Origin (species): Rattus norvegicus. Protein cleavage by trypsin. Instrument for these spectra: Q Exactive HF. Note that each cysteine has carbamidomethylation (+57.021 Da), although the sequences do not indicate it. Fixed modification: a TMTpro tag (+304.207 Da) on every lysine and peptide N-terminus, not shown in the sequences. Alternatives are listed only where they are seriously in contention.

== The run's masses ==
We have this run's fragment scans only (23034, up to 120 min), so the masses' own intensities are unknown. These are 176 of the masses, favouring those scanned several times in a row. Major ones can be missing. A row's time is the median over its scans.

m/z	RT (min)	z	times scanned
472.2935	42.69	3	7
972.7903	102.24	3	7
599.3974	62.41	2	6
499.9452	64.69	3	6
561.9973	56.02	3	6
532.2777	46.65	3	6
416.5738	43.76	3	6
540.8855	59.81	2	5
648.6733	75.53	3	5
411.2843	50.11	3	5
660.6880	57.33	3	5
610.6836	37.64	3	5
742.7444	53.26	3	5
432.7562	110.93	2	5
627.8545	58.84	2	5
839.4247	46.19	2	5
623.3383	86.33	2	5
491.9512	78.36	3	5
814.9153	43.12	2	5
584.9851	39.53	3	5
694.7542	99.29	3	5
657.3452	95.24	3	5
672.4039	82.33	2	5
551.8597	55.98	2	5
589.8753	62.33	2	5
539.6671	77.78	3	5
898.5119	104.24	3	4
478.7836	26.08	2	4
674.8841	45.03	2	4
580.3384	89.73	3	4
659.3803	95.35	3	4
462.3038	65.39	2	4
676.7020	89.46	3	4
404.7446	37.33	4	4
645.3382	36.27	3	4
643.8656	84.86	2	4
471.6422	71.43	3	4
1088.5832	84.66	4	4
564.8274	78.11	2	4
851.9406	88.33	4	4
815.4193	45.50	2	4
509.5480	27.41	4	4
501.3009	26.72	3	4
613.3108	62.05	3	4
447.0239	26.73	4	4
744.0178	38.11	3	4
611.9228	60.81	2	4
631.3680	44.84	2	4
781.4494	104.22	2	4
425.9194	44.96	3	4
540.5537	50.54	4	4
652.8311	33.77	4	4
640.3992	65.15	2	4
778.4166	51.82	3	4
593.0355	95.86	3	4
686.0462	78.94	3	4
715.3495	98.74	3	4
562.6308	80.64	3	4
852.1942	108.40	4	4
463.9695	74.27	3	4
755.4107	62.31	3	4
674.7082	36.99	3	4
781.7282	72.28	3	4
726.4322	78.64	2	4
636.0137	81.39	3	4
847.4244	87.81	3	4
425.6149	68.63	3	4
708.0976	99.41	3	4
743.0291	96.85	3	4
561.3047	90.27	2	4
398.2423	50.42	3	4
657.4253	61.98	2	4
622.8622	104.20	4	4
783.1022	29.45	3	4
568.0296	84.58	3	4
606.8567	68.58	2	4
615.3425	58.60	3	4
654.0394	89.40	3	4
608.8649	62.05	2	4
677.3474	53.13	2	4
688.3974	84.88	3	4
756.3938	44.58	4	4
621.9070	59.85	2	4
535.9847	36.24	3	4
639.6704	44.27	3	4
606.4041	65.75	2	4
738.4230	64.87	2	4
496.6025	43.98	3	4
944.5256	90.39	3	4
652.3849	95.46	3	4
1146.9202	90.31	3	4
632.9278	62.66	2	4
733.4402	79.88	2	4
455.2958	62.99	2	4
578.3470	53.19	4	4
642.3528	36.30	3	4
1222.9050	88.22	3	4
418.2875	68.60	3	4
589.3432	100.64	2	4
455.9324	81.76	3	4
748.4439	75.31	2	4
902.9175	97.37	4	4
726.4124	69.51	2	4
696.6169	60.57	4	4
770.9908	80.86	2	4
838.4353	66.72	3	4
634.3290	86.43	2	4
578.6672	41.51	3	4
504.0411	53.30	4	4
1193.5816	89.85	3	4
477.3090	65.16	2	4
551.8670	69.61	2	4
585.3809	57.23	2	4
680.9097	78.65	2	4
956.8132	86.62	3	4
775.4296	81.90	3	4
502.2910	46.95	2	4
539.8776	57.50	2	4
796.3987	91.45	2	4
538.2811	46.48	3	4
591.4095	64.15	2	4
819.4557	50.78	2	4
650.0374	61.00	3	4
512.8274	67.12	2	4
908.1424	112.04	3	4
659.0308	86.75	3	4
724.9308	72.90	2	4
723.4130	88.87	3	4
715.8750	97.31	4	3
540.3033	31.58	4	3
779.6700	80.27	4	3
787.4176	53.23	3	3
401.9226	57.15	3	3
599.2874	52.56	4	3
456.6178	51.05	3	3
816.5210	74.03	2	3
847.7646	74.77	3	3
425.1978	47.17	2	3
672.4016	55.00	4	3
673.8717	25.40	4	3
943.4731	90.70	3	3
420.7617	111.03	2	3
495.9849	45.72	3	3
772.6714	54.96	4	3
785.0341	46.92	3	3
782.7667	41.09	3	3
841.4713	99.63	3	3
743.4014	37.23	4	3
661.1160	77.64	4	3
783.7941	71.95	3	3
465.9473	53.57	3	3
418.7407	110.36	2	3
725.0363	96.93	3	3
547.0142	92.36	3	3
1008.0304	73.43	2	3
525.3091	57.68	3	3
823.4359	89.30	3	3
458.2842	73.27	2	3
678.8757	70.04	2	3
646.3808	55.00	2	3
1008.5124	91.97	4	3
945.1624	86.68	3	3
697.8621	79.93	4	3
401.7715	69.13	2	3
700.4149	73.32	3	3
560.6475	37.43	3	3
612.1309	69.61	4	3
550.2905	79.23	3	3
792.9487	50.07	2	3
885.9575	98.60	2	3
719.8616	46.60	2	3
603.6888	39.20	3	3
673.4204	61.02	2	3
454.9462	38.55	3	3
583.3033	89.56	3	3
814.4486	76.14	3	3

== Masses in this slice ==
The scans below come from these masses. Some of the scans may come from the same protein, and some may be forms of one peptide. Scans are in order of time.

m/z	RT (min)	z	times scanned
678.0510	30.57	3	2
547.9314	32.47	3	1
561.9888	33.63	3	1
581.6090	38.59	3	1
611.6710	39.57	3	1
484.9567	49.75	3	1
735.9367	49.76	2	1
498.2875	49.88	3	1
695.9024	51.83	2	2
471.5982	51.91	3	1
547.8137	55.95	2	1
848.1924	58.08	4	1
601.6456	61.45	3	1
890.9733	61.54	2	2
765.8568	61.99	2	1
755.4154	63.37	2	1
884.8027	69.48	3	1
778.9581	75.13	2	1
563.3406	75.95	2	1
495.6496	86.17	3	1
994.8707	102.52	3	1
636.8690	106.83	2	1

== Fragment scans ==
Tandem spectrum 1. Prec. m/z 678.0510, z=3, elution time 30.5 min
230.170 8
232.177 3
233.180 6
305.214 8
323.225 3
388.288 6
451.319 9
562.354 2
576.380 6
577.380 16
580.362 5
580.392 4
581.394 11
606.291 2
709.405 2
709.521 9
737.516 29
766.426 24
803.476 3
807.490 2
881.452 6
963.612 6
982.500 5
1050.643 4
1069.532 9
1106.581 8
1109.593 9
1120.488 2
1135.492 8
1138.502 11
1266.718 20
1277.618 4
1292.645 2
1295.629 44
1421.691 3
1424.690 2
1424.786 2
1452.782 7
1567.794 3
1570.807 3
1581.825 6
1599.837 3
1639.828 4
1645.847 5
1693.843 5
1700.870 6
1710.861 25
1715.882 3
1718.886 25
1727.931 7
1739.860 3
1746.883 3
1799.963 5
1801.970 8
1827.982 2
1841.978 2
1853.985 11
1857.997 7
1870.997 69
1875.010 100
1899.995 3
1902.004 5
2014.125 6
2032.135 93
Interpreted peaks:
y1 451.319
y2 580.362
y3 709.405
y4 766.426
y5 881.452
y6 982.500
y7 1069.532
y9 1295.629
b1 737.516
b3 963.612
b4 1050.643
b6 1266.718
b8 1452.782
b9 1581.825
y2-H2O 562.354
y9-H2O 1277.618
a1 709.521
a8 1424.786
precursor 2032.135
intact tag 305.214
Putative peptide: KPESTDGEEK (99%)
Source protein: E3 ubiquitin-protein ligase HERC2 (Herc2, A0A0G2JUC9)

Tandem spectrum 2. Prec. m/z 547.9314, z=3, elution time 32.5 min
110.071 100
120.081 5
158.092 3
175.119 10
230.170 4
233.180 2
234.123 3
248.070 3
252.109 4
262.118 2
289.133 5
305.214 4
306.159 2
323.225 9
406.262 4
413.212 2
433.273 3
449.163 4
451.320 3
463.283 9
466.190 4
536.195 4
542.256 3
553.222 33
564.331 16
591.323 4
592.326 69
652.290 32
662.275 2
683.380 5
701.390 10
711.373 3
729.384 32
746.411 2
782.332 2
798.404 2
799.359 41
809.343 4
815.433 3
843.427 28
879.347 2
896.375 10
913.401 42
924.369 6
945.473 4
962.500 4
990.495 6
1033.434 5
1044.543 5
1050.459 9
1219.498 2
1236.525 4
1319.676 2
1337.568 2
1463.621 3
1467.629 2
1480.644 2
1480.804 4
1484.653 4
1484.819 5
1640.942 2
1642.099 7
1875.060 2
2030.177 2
Interpreted peaks:
y1 175.119
y2 306.159
y3 466.190
y4 553.222
y5 652.290
y6 799.359
y7 913.401
y8 1050.459
y10 1236.525
b1 406.262
b2 463.283
b3 592.326
b4 729.384
b5 843.427
b6 990.495
y1-NH3 158.092
y2-NH3 289.133
y3-NH3 449.163
y4-NH3 536.195
y6-NH3 782.332
y7-NH3 896.375
y8-NH3 1033.434
y10-NH3 1219.498
b4-H2O 711.373
b5-H2O++ 413.212
a3 564.331
a4 701.390
a5 815.433
a6 962.500
precursor-NH3+++ 542.256
int NF-CO 234.123
int SC 248.070
int HN 252.109
int NF 262.118
imm H 110.071
imm F 120.081
intact tag 305.214
Putative peptide: TGEHNFVSCMR (99%)
Source protein: Ester hydrolase C11orf54 homolog (Q5U2Q3)

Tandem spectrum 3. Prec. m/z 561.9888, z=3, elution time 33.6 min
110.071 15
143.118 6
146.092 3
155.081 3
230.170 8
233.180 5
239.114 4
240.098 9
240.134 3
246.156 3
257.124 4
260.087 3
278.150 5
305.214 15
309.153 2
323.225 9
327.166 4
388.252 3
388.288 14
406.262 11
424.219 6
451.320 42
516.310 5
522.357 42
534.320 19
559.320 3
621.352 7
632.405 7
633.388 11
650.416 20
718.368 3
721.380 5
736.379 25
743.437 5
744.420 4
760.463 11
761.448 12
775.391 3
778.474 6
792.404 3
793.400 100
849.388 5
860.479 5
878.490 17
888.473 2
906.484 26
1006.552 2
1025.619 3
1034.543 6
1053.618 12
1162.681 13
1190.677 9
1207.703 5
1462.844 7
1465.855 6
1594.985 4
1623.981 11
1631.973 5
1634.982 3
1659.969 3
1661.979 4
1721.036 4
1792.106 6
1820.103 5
Interpreted peaks:
y1 451.320
y2 522.357
y3 650.416
y4 778.474
b1 406.262
b2 534.320
b3 621.352
b4 736.379
b5 793.400
b6 906.484
b7 1034.543
y3-H2O 632.405
y3-NH3 633.388
y4-H2O 760.463
y4-NH3 761.448
b2-H2O 516.310
b4-H2O 718.368
b5-H2O 775.391
b6-H2O 888.473
a6 878.490
a7 1006.552
int QQ 257.124
int SDG 260.087
intact tag 305.214
Putative peptide: TQSDGIQQAK (99%)
Source protein: Protein cereblon (Crbn, Q56AP7)

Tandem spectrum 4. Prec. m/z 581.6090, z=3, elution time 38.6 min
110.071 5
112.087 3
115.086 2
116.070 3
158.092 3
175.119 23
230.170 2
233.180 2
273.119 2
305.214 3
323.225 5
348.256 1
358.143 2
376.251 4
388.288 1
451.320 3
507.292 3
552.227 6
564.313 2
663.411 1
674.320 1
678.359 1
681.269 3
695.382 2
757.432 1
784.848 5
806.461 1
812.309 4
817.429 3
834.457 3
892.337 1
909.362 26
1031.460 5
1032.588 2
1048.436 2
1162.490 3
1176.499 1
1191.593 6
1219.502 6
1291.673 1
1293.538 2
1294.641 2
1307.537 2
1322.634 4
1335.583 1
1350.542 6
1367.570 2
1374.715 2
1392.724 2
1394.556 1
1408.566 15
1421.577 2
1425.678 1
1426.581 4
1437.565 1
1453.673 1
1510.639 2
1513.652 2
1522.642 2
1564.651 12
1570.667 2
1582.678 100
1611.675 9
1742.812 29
Interpreted peaks:
y1 175.119
y4 552.227
y5 681.269
y6 812.309
y7 909.362
y11 1367.570
b1 376.251
b2 507.292
b3 564.313
b4 678.359
b5 834.457
b8 1191.593
b9 1322.634
b10 1453.673
b11++ 784.848
y1-NH3 158.092
y2-NH3 273.119
y7-NH3 892.337
y8-NH3 1048.436
y9-NH3 1162.490
y10-NH3 1219.502
y11-NH3 1350.542
b5-NH3 817.429
a1 348.256
a5 806.461
a9 1294.641
a10 1425.678
precursor 1742.812
int PME 358.143
imm R-NH3 112.087
intact tag 305.214
Putative peptide: AMGNRPMEMMDR (99%)
Source protein: cGMP-dependent 3',5'-cyclic phosphodiesterase (Pde2a, Q01062)

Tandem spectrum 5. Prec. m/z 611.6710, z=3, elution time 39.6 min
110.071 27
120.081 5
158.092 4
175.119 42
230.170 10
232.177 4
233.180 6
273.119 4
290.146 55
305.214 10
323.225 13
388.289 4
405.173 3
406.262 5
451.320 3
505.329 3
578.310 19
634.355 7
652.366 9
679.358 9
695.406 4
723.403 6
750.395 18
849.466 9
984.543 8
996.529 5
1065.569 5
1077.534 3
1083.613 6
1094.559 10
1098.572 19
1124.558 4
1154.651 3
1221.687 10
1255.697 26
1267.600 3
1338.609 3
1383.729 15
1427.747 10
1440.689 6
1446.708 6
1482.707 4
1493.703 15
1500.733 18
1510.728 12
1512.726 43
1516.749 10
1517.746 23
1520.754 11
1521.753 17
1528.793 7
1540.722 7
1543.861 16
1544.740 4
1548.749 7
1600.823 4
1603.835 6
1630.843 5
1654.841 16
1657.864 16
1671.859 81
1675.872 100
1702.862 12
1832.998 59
Interpreted peaks:
y1 175.119
y2 290.146
y3 405.173
y5 984.543
y6 1083.613
y7 1154.651
y8 1255.697
y10 1427.747
b1 406.262
b3 578.310
b4 679.358
b5 750.395
b6 849.466
b7 996.529
b9 1543.861
y1-NH3 158.092
y2-NH3 273.119
precursor 1832.998
int FKD 695.406
imm F 120.081
intact tag 305.214
Putative peptide: TGDTAVFKDDR (99%)
Source protein: Acyl-CoA synthetase family member 3 (Acsf3, D3ZUX7)

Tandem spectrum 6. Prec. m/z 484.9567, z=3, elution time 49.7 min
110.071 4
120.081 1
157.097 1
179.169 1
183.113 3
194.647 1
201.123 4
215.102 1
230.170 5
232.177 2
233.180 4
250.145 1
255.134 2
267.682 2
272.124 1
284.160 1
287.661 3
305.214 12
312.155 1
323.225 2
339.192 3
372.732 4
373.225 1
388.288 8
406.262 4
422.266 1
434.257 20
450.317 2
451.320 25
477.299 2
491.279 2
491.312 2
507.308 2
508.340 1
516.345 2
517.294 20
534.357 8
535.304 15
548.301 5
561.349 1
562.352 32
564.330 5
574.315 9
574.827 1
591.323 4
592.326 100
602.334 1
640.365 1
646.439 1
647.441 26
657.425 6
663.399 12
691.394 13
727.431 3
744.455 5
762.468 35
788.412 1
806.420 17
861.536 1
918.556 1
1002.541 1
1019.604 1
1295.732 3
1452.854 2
Interpreted peaks:
y1 451.320
y2 534.357
y2++ 267.682
y3 647.441
y4 762.468
y5 861.536
y6 918.556
y7 1019.604
b1 434.257
b2 535.304
b3 592.326
b4 691.394
b5 806.420
b7 1002.541
y2-H2O 516.345
y4-H2O 744.455
y4-H2O++ 372.732
y4-NH3++ 373.225
y5-H2O++ 422.266
b2-H2O 517.294
b3-H2O 574.315
b5-H2O 788.412
a1 406.262
a2 507.308
a3 564.330
a4 663.399
precursor 1452.854
int GV 157.097
int VD 215.102
int GVD 272.124
int DLT(-18.01) 312.155
intact tag 305.214
Putative peptide: ETGVDLT(-18.01)K (90%)
Source protein: Stress-70 protein, mitochondrial (Hspa9, P48721)

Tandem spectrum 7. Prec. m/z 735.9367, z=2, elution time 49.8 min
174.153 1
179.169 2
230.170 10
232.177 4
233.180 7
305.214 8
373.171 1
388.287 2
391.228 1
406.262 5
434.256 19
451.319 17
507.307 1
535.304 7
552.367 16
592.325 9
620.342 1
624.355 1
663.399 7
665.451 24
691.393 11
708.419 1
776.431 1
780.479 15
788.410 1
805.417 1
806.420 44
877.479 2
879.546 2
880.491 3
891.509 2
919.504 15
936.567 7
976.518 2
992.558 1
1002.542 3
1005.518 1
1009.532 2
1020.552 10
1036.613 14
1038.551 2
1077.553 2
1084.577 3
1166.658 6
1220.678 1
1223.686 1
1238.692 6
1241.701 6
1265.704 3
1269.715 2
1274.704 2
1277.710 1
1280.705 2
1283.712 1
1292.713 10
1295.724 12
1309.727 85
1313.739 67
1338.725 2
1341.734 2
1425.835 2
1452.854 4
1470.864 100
Compared with scan 6, this peptide measures about 18.01 Da heavier. Recurring here: that scan's b1, b2, b3, b4, b5 and y1. Moved by the same mass: scan 6's b7 to 1020.552, y2 to 552.367, y3 to 665.451, y4 to 780.479, y5 to 879.546.
Interpreted peaks:
y1 451.319
y2 552.367
y3 665.451
y4 780.479
y5 879.546
y6 936.567
b1 434.256
b2 535.304
b3 592.325
b4 691.393
b5 806.420
b6 919.504
b7 1020.552
b5-H2O 788.410
b7-H2O 1002.542
a1 406.262
a2 507.307
a4 663.399
a6 891.509
a7 992.558
precursor 1470.864
int TGVD 373.171
intact tag 305.214
Putative peptide: ETGVDLTK (99%)
Source protein: Stress-70 protein, mitochondrial (Hspa9, P48721)

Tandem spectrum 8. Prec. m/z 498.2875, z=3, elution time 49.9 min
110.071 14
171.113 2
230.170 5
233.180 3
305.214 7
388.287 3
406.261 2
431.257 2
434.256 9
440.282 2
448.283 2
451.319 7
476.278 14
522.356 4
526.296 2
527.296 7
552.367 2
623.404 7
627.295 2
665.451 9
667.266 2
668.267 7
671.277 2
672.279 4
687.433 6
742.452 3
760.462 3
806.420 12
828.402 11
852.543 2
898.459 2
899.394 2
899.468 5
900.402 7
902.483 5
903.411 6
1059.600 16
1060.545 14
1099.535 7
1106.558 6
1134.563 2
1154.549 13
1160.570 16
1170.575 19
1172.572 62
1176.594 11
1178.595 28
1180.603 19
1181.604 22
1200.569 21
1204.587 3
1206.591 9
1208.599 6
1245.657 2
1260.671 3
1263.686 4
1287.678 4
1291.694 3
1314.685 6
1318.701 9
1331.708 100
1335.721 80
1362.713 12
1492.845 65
Interpreted peaks:
y1 451.319
y2 552.367
y3 665.451
y7 1059.600
b1 434.256
b5 828.402
a1 406.261
precursor 1492.845
intact tag 305.214
Putative peptide: ETGVDLTK with a sodium ion in place of a proton (+21.982 Da); the site is not settled (40%)
Source protein: Stress-70 protein, mitochondrial (Hspa9, P48721), if the peptide is right

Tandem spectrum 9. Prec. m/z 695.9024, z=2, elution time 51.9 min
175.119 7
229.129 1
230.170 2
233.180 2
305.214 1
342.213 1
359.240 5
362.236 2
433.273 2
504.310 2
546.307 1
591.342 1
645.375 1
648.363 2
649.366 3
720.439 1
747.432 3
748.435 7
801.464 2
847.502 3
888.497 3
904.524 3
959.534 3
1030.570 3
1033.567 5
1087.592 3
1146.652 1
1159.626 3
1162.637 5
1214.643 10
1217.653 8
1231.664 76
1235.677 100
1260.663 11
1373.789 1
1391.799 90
Interpreted peaks:
y1 175.119
y3 359.240
b1 362.236
b2 433.273
b3 504.310
b4 591.342
b5 648.363
b6 747.432
y2-NH3 229.129
y3-NH3 342.213
intact tag 305.214
Putative peptide: GAASGVVGELAR (90%)
Source protein: Syntaxin-binding protein 5 (Stxbp5, Q9WU70)

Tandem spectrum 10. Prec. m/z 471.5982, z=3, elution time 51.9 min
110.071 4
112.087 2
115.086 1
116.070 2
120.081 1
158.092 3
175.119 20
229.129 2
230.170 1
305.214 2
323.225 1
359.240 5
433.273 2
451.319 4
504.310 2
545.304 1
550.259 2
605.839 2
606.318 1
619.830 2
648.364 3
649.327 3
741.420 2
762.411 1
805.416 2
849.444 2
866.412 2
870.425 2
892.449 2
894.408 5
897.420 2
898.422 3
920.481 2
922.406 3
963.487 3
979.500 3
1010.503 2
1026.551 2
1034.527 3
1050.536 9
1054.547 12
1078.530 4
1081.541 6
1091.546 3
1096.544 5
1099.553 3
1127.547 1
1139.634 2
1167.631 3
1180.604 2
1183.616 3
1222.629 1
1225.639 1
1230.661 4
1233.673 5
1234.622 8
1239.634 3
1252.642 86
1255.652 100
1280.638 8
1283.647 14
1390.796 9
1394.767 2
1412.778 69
Interpreted peaks:
y1 175.119
y3 359.240
b2 433.273
b3 504.310
b5 648.364
b9 1054.547
b10 1167.631
y1-NH3 158.092
y2-NH3 229.129
y5-NH3 550.259
y6-NH3 649.327
y8-NH3 805.416
y9-NH3 892.449
y10-NH3 963.487
y11-NH3 1034.527
a9 1026.551
a10 1139.634
precursor 1412.778
imm R-NH3 112.087
intact tag 305.214
Putative peptide: GAASGVVGELAR and a sodium ion in place of a proton (+21.982 Da), position not fixed by the fragments (40%)
Source protein: Syntaxin-binding protein 5 (Stxbp5, Q9WU70), if the peptide is right

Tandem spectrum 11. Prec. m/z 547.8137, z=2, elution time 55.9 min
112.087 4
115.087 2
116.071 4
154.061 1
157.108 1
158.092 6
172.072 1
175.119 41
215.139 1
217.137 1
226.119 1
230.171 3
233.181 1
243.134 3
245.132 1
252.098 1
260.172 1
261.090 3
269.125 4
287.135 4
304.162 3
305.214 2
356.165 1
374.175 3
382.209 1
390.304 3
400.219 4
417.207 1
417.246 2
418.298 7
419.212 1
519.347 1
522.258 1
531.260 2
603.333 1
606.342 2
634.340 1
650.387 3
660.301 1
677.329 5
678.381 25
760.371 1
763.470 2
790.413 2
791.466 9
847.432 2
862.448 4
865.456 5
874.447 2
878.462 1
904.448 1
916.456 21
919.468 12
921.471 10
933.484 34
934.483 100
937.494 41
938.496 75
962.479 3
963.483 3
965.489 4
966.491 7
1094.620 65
Interpreted peaks: none
Putative peptide: no reliable match

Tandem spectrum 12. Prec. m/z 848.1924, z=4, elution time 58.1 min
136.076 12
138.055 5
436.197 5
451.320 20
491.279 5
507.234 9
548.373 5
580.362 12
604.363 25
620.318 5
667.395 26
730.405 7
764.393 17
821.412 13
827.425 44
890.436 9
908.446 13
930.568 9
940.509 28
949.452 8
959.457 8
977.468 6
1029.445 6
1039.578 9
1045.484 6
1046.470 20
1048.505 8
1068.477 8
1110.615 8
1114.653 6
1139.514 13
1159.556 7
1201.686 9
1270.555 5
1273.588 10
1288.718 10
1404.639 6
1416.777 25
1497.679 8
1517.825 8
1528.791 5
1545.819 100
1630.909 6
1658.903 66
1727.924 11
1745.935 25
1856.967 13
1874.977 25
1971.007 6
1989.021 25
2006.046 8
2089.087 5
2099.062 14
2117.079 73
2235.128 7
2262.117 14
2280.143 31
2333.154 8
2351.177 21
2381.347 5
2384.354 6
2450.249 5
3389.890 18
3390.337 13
Interpreted peaks:
y1 451.320
y2 580.362
y3 667.395
y4 827.425
y5 940.509
y6 1039.578
y7 1110.615
b6 930.568
b8 1114.653
b9 1201.686
b10 1288.718
b11 1416.777
b12 1545.819
b13 1658.903
b14 1745.935
b15 1874.977
b16 1989.021
b17 2117.079
b18 2280.143
b19 2351.177
b20 2450.249
b12-NH3 1528.791
b14-H2O 1727.924
b15-H2O 1856.967
b16-H2O 1971.007
b17-H2O 2099.062
b18-H2O 2262.117
b19-H2O 2333.154
a12 1517.825
a13 1630.909
a17 2089.087
imm Y 136.076
Putative peptide: RPVSVSPSSSQEISENQYAVICSEK (99%)
Source protein: Syntaxin-binding protein 5 (Stxbp5, Q9WU70)

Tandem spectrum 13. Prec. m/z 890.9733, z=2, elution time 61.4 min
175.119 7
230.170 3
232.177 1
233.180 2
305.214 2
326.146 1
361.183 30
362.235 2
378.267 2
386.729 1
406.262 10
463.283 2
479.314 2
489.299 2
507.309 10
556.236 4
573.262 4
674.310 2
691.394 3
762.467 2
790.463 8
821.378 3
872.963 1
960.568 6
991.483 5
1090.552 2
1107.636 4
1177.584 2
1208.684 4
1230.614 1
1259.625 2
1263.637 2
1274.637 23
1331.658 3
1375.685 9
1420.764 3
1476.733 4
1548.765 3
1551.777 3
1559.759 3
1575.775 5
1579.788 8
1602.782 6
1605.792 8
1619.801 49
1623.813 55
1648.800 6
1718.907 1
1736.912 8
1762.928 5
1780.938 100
Interpreted peaks:
y1 175.119
y3 361.183
y5 573.262
y6 674.310
y7 821.378
y9 991.483
y10 1090.552
y11 1177.584
y12 1274.637
y13 1375.685
b1 406.262
b2 507.309
b4 691.394
b5 790.463
b7 960.568
b8 1107.636
b9 1208.684
b11 1420.764
y5-NH3 556.236
b2-H2O 489.299
a1 378.267
a2 479.314
a5 762.467
precursor 1780.938
intact tag 305.214
Putative peptide: TTPSVVAFTPDGER (99%)
Source protein: Stress-70 protein, mitochondrial (Hspa9, P48721)

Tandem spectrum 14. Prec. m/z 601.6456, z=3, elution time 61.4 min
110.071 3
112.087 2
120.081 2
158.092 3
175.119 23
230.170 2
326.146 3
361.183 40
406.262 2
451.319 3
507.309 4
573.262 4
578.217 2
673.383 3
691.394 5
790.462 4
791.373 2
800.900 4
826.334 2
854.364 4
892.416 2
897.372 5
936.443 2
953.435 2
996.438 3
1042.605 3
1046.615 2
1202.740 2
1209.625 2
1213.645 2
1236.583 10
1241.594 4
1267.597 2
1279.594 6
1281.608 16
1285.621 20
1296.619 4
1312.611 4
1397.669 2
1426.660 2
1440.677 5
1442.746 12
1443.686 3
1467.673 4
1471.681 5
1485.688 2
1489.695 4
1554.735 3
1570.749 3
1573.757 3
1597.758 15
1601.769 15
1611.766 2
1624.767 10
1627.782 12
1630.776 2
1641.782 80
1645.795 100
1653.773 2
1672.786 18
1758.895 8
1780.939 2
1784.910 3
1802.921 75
Interpreted peaks: none
Putative peptide: no peptide assigned

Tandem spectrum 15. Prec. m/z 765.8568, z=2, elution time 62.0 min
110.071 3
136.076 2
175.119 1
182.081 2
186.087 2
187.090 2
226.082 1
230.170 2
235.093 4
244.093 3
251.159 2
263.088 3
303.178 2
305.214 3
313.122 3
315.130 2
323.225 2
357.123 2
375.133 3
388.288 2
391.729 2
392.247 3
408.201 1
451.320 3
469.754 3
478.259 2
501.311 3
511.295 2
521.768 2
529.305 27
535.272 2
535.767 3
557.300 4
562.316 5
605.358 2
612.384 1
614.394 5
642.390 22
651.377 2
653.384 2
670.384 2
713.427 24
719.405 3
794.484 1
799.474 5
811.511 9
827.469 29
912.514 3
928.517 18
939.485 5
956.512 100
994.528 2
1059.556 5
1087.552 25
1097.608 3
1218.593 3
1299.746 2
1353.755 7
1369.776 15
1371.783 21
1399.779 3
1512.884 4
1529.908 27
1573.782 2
Interpreted peaks:
y1 182.081
y2 313.122
b1 392.247
b2 529.305
b3 642.390
b4 713.427
b5 827.469
b6 956.512
b7 1087.552
b8 1218.593
b2-H2O 511.295
b6-NH3 939.485
b6-H2O++ 469.754
b7-H2O++ 535.272
b7-NH3++ 535.767
a2 501.311
a3 614.394
a5 799.474
a6 928.517
a7 1059.556
int AN 186.087
int NE-H2O 226.082
int MM-CO 235.093
int NE 244.093
int MM 263.088
int ANE 315.130
int NEM-H2O 357.123
int NEM 375.133
imm H 110.071
imm Y 136.076
intact tag 305.214
Putative peptide: SHLANEMMMY (99%)
Source protein: cGMP-dependent 3',5'-cyclic phosphodiesterase (Pde2a, Q01062)

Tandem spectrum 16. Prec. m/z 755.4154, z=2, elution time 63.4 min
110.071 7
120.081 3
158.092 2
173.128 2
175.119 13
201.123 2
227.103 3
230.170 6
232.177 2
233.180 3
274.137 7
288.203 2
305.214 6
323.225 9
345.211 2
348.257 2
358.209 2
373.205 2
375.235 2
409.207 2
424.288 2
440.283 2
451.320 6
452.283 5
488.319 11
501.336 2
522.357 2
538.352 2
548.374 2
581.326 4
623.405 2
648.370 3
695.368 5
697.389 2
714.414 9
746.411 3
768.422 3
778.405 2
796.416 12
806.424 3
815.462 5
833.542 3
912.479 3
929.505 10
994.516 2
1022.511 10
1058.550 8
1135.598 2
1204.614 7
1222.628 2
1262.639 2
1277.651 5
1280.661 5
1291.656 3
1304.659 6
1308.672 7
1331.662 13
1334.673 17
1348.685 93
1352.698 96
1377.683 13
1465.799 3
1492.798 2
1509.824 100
Interpreted peaks:
y1 175.119
y2 288.203
y3 375.235
y4 488.319
y6 714.414
y7 815.462
y8 929.505
y9 1058.550
b1 452.283
b2 581.326
b3 695.368
b4 796.416
b6 1022.511
b7 1135.598
b8 1222.628
y1-NH3 158.092
y3-NH3 358.209
y6-NH3 697.389
y8-NH3 912.479
b4-H2O 778.405
b8-H2O 1204.614
a1 424.288
a4 768.422
a6 994.516
precursor-H2O++ 746.411
precursor 1509.824
imm F 120.081
intact tag 305.214
Putative peptide: FENTPEISIR (99%)
Source protein: Plexin-D1 (Plxnd1, D4AA77)

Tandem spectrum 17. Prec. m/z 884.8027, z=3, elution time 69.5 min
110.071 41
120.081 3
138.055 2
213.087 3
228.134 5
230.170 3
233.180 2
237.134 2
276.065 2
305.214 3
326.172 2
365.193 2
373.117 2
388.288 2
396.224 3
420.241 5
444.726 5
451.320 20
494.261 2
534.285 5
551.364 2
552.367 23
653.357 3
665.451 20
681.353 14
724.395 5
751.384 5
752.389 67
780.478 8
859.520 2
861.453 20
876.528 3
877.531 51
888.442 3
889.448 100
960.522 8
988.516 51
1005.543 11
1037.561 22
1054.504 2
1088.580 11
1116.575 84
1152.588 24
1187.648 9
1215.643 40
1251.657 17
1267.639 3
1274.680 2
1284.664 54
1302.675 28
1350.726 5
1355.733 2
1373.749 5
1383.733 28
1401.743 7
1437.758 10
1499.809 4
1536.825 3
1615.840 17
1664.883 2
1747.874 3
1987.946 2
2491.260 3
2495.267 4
Interpreted peaks:
y1 451.320
y2 552.367
y3 665.451
y4 780.478
y5 877.531
y6 1037.561
y7 1152.588
y8 1251.657
y9 1350.726
y10 1437.758
y11 1536.825
y12 1664.883
b1 420.241
b2 534.285
b3 681.353
b4 752.389
b5 889.448
b6 988.516
b7 1116.575
b8 1215.643
b9 1302.675
b10 1401.743
b12 1615.840
b13++ 888.442
b15 1987.946
y5-H2O 859.520
b9-H2O 1284.664
b10-H2O 1383.733
a3 653.357
a4 724.395
a5 861.453
a6 960.522
a7 1088.580
a8 1187.648
a9 1274.680
a10 1373.749
int PD 213.087
int VQ 228.134
int HV 237.134
int DC 276.065
int PDL 326.172
int HVQ 365.193
int DCP 373.117
imm H 110.071
imm F 120.081
intact tag 305.214
Putative peptide: DNFAHVQVSVVDCPDLTK (99%)
Source protein: Ester hydrolase C11orf54 homolog (Q5U2Q3)

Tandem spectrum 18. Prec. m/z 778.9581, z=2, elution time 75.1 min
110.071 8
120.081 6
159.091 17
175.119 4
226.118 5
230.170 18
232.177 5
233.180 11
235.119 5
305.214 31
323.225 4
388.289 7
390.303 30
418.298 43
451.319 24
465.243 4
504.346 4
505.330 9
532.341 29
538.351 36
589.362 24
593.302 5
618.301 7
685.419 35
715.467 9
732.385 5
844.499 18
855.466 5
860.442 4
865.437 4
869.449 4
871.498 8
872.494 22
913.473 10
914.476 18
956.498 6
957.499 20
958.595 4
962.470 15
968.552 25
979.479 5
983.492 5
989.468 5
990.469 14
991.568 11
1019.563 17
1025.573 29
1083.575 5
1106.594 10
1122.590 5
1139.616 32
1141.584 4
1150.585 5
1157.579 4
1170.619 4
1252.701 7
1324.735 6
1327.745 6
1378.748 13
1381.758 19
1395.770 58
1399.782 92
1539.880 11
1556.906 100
Interpreted peaks:
y1 451.319
y2 538.351
y3 685.419
y4 871.498
y5 968.552
y6 1025.573
y7 1139.616
b1 418.298
b2 532.341
b3 589.362
b5 872.494
b6 1019.563
b7 1106.594
y7-NH3 1122.590
b5-NH3 855.466
a1 390.303
a2 504.346
a5 844.499
a6 991.568
precursor 1556.906
imm F 120.081
imm W 159.091
intact tag 305.214
Putative peptide: INGPWFSK (99%)
Source protein: cGMP-dependent 3',5'-cyclic phosphodiesterase (Pde2a, Q01062)

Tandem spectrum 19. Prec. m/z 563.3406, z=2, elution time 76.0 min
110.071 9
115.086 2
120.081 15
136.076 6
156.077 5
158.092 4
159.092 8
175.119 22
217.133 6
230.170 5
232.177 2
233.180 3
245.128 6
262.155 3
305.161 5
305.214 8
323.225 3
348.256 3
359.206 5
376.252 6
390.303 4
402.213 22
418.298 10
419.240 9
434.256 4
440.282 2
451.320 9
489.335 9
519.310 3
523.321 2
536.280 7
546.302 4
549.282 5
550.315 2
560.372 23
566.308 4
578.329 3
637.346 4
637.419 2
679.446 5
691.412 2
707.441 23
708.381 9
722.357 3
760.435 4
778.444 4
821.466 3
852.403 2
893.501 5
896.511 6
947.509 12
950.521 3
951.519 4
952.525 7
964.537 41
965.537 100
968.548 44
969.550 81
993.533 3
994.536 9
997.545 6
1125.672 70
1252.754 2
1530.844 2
Interpreted peaks:
y1 175.119
y3 419.240
y4 566.308
y5 637.346
y6 708.381
b1 418.298
b2 489.335
b3 560.372
b4 707.441
y1-NH3 158.092
y2-NH3 305.161
y3-NH3 402.213
y4-NH3 549.282
a1 390.303
a4 679.446
precursor 1125.672
imm F 120.081
intact tag 305.214
Putative peptide: LAAFPFR (99%)
Source protein: 4-hydroxy-2-oxoglutarate aldolase, mitochondrial (Hoga1, A6JHA2)

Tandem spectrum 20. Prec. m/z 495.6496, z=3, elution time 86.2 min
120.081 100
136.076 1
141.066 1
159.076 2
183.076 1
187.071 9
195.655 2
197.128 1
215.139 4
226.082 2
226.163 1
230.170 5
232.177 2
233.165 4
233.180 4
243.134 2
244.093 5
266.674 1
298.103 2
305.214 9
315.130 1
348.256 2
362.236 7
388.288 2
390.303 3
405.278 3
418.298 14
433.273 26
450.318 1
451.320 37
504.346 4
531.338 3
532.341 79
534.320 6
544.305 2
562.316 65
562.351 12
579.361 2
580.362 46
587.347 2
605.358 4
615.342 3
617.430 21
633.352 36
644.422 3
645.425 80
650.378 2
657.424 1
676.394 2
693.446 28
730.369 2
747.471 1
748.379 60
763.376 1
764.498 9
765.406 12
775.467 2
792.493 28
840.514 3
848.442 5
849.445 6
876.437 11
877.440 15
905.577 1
Interpreted peaks:
y1 451.320
y1++ 226.163
y2 580.362
y3 693.446
y4 840.514
y6++ 534.320
b1 418.298
b2 532.341
b3 645.425
b4 792.493
b5 905.577
y2-H2O 562.351
b4-NH3 775.467
a1 390.303
a2 504.346
a3 617.430
a4 764.498
int LE-CO 215.139
int LE 243.134
imm F 120.081
intact tag 305.214
Putative peptide: LNLFLEK (99%)
Source protein: PNMA family member 2 (Pnma2, D4A068)

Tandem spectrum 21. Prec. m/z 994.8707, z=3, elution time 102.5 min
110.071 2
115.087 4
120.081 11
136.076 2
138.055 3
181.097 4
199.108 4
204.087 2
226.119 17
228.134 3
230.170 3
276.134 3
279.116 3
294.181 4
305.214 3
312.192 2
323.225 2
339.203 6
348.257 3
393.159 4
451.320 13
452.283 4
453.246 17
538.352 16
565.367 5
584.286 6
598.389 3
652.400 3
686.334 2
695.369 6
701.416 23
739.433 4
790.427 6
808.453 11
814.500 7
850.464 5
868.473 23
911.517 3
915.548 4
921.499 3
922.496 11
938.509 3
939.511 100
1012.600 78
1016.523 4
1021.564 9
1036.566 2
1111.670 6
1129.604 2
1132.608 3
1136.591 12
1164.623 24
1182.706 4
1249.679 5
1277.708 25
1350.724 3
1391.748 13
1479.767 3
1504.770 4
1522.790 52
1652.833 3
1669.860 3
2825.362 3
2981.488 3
Interpreted peaks:
y1 451.320
y2 538.352
y3 701.416
y4 814.500
y5 915.548
y6 1012.600
y7 1111.670
y8 1182.706
b1 452.283
b2 565.367
b3 652.400
b4 739.433
b5 868.473
b6 939.511
b7 1036.566
b8 1164.623
b9 1277.708
b10 1391.748
b11 1522.790
b12 1669.860
b5-H2O 850.464
b6-H2O 921.499
b11-H2O 1504.770
b12-NH3 1652.833
a6 911.517
int PT-H2O 181.097
int PT 199.108
int PQ 226.119
int IN 228.134
int MF 279.116
int PTI-H2O 294.181
int PTI 312.192
int PQI 339.203
int NMF 393.159
int PQIN 453.246
int PQINM 584.286
imm F 120.081
imm Y 136.076
intact tag 305.214
Putative peptide: FLSSEAPQINMFMAVPTIYSK (99%)
Source protein: Acyl-CoA synthetase family member 3 (Acsf3, D3ZUX7)

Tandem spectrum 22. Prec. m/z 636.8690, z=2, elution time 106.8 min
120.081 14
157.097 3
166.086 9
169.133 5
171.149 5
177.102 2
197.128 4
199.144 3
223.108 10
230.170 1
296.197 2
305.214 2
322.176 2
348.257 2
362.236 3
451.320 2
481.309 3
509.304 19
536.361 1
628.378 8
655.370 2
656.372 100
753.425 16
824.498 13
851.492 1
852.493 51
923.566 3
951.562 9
Interpreted peaks:
y1 166.086
y2 223.108
y3 322.176
b1 362.236
b2 509.304
b3 656.372
b4 753.425
b5 852.493
b6 951.562
a2 481.309
a3 628.378
a5 824.498
a6 923.566
int VG 157.097
int PV-CO 169.133
int VV-CO 171.149
int PV 197.128
int VV 199.144
int PVV 296.197
imm F 120.081
intact tag 305.214
Putative peptide: GFFPVVVGF (99%)
Source protein: Golgi transport 1B (Golt1b, B0BNB0)

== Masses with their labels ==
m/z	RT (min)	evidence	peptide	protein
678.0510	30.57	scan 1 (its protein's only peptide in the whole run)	KPESTDGEEK	Herc2 (rests on one peptide)
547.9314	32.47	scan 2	TGEHNFVSCMR	Ester hydrolase C11orf54 homolog (Q5U2Q3)
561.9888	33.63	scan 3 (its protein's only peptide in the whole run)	TQSDGIQQAK	Crbn (rests on one peptide)
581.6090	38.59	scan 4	AMGNRPMEMMDR	Pde2a
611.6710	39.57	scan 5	TGDTAVFKDDR	Acsf3
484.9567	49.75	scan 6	ETGVDLT(-18.01)K	Hspa9
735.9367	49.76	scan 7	ETGVDLTK	Hspa9
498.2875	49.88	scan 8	ETGVDLTK with a sodium ion in place of a proton (+21.982 Da); the site is not settled (only a guess)	Hspa9, if the peptide is right
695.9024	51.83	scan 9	GAASGVVGELAR	Stxbp5
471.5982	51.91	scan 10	GAASGVVGELAR + a sodium ion in place of a proton (+21.982 Da) (site open) (only a guess)	Stxbp5, if the peptide is right
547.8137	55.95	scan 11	unlabelled	-
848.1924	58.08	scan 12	RPVSVSPSSSQEISENQYAVICSEK	Stxbp5
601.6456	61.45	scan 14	unlabelled	-
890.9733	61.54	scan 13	TTPSVVAFTPDGER	Hspa9
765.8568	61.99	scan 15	SHLANEMMMY	Pde2a
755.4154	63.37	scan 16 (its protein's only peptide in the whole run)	FENTPEISIR	Plxnd1 (rests on one peptide)
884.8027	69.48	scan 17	DNFAHVQVSVVDCPDLTK	Ester hydrolase C11orf54 homolog (Q5U2Q3)
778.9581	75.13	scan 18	INGPWFSK	Pde2a
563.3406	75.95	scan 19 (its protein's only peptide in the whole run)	LAAFPFR	Hoga1 (rests on one peptide)
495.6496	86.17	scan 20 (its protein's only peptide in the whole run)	LNLFLEK	Pnma2 (rests on one peptide)
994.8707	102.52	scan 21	FLSSEAPQINMFMAVPTIYSK	Acsf3
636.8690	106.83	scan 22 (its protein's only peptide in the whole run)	GFFPVVVGF	Golt1b (rests on one peptide)

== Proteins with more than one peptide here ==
- Scans 2 and 17: 2 peptides of Ester hydrolase C11orf54 homolog (Q5U2Q3). These scans cover residues 26-43 and 179-189 of its 315 residues.
- Scans 4, 15 and 18: 3 peptides of cGMP-dependent 3',5'-cyclic phosphodiesterase (Pde2a, Q01062). These scans cover residues 512-519, 552-561 and 827-838 of its 928 residues.
- Scans 5 and 21: 2 peptides of Acyl-CoA synthetase family member 3 (Acsf3, D3ZUX7). These scans cover residues 362-382 and 536-546 of its 666 residues.
- Scans 6, 7 and 13: 2 peptides of Stress-70 protein, mitochondrial (Hspa9, P48721). These scans cover residues 86-99 and 293-300 of its 679 residues. Scan 8 may belong here too.
- Scans 9 and 12: 2 peptides of Syntaxin-binding protein 5 (Stxbp5, Q9WU70). These scans cover residues 898-922 and 1093-1104 of its 1152 residues. Scan 10 may belong here too.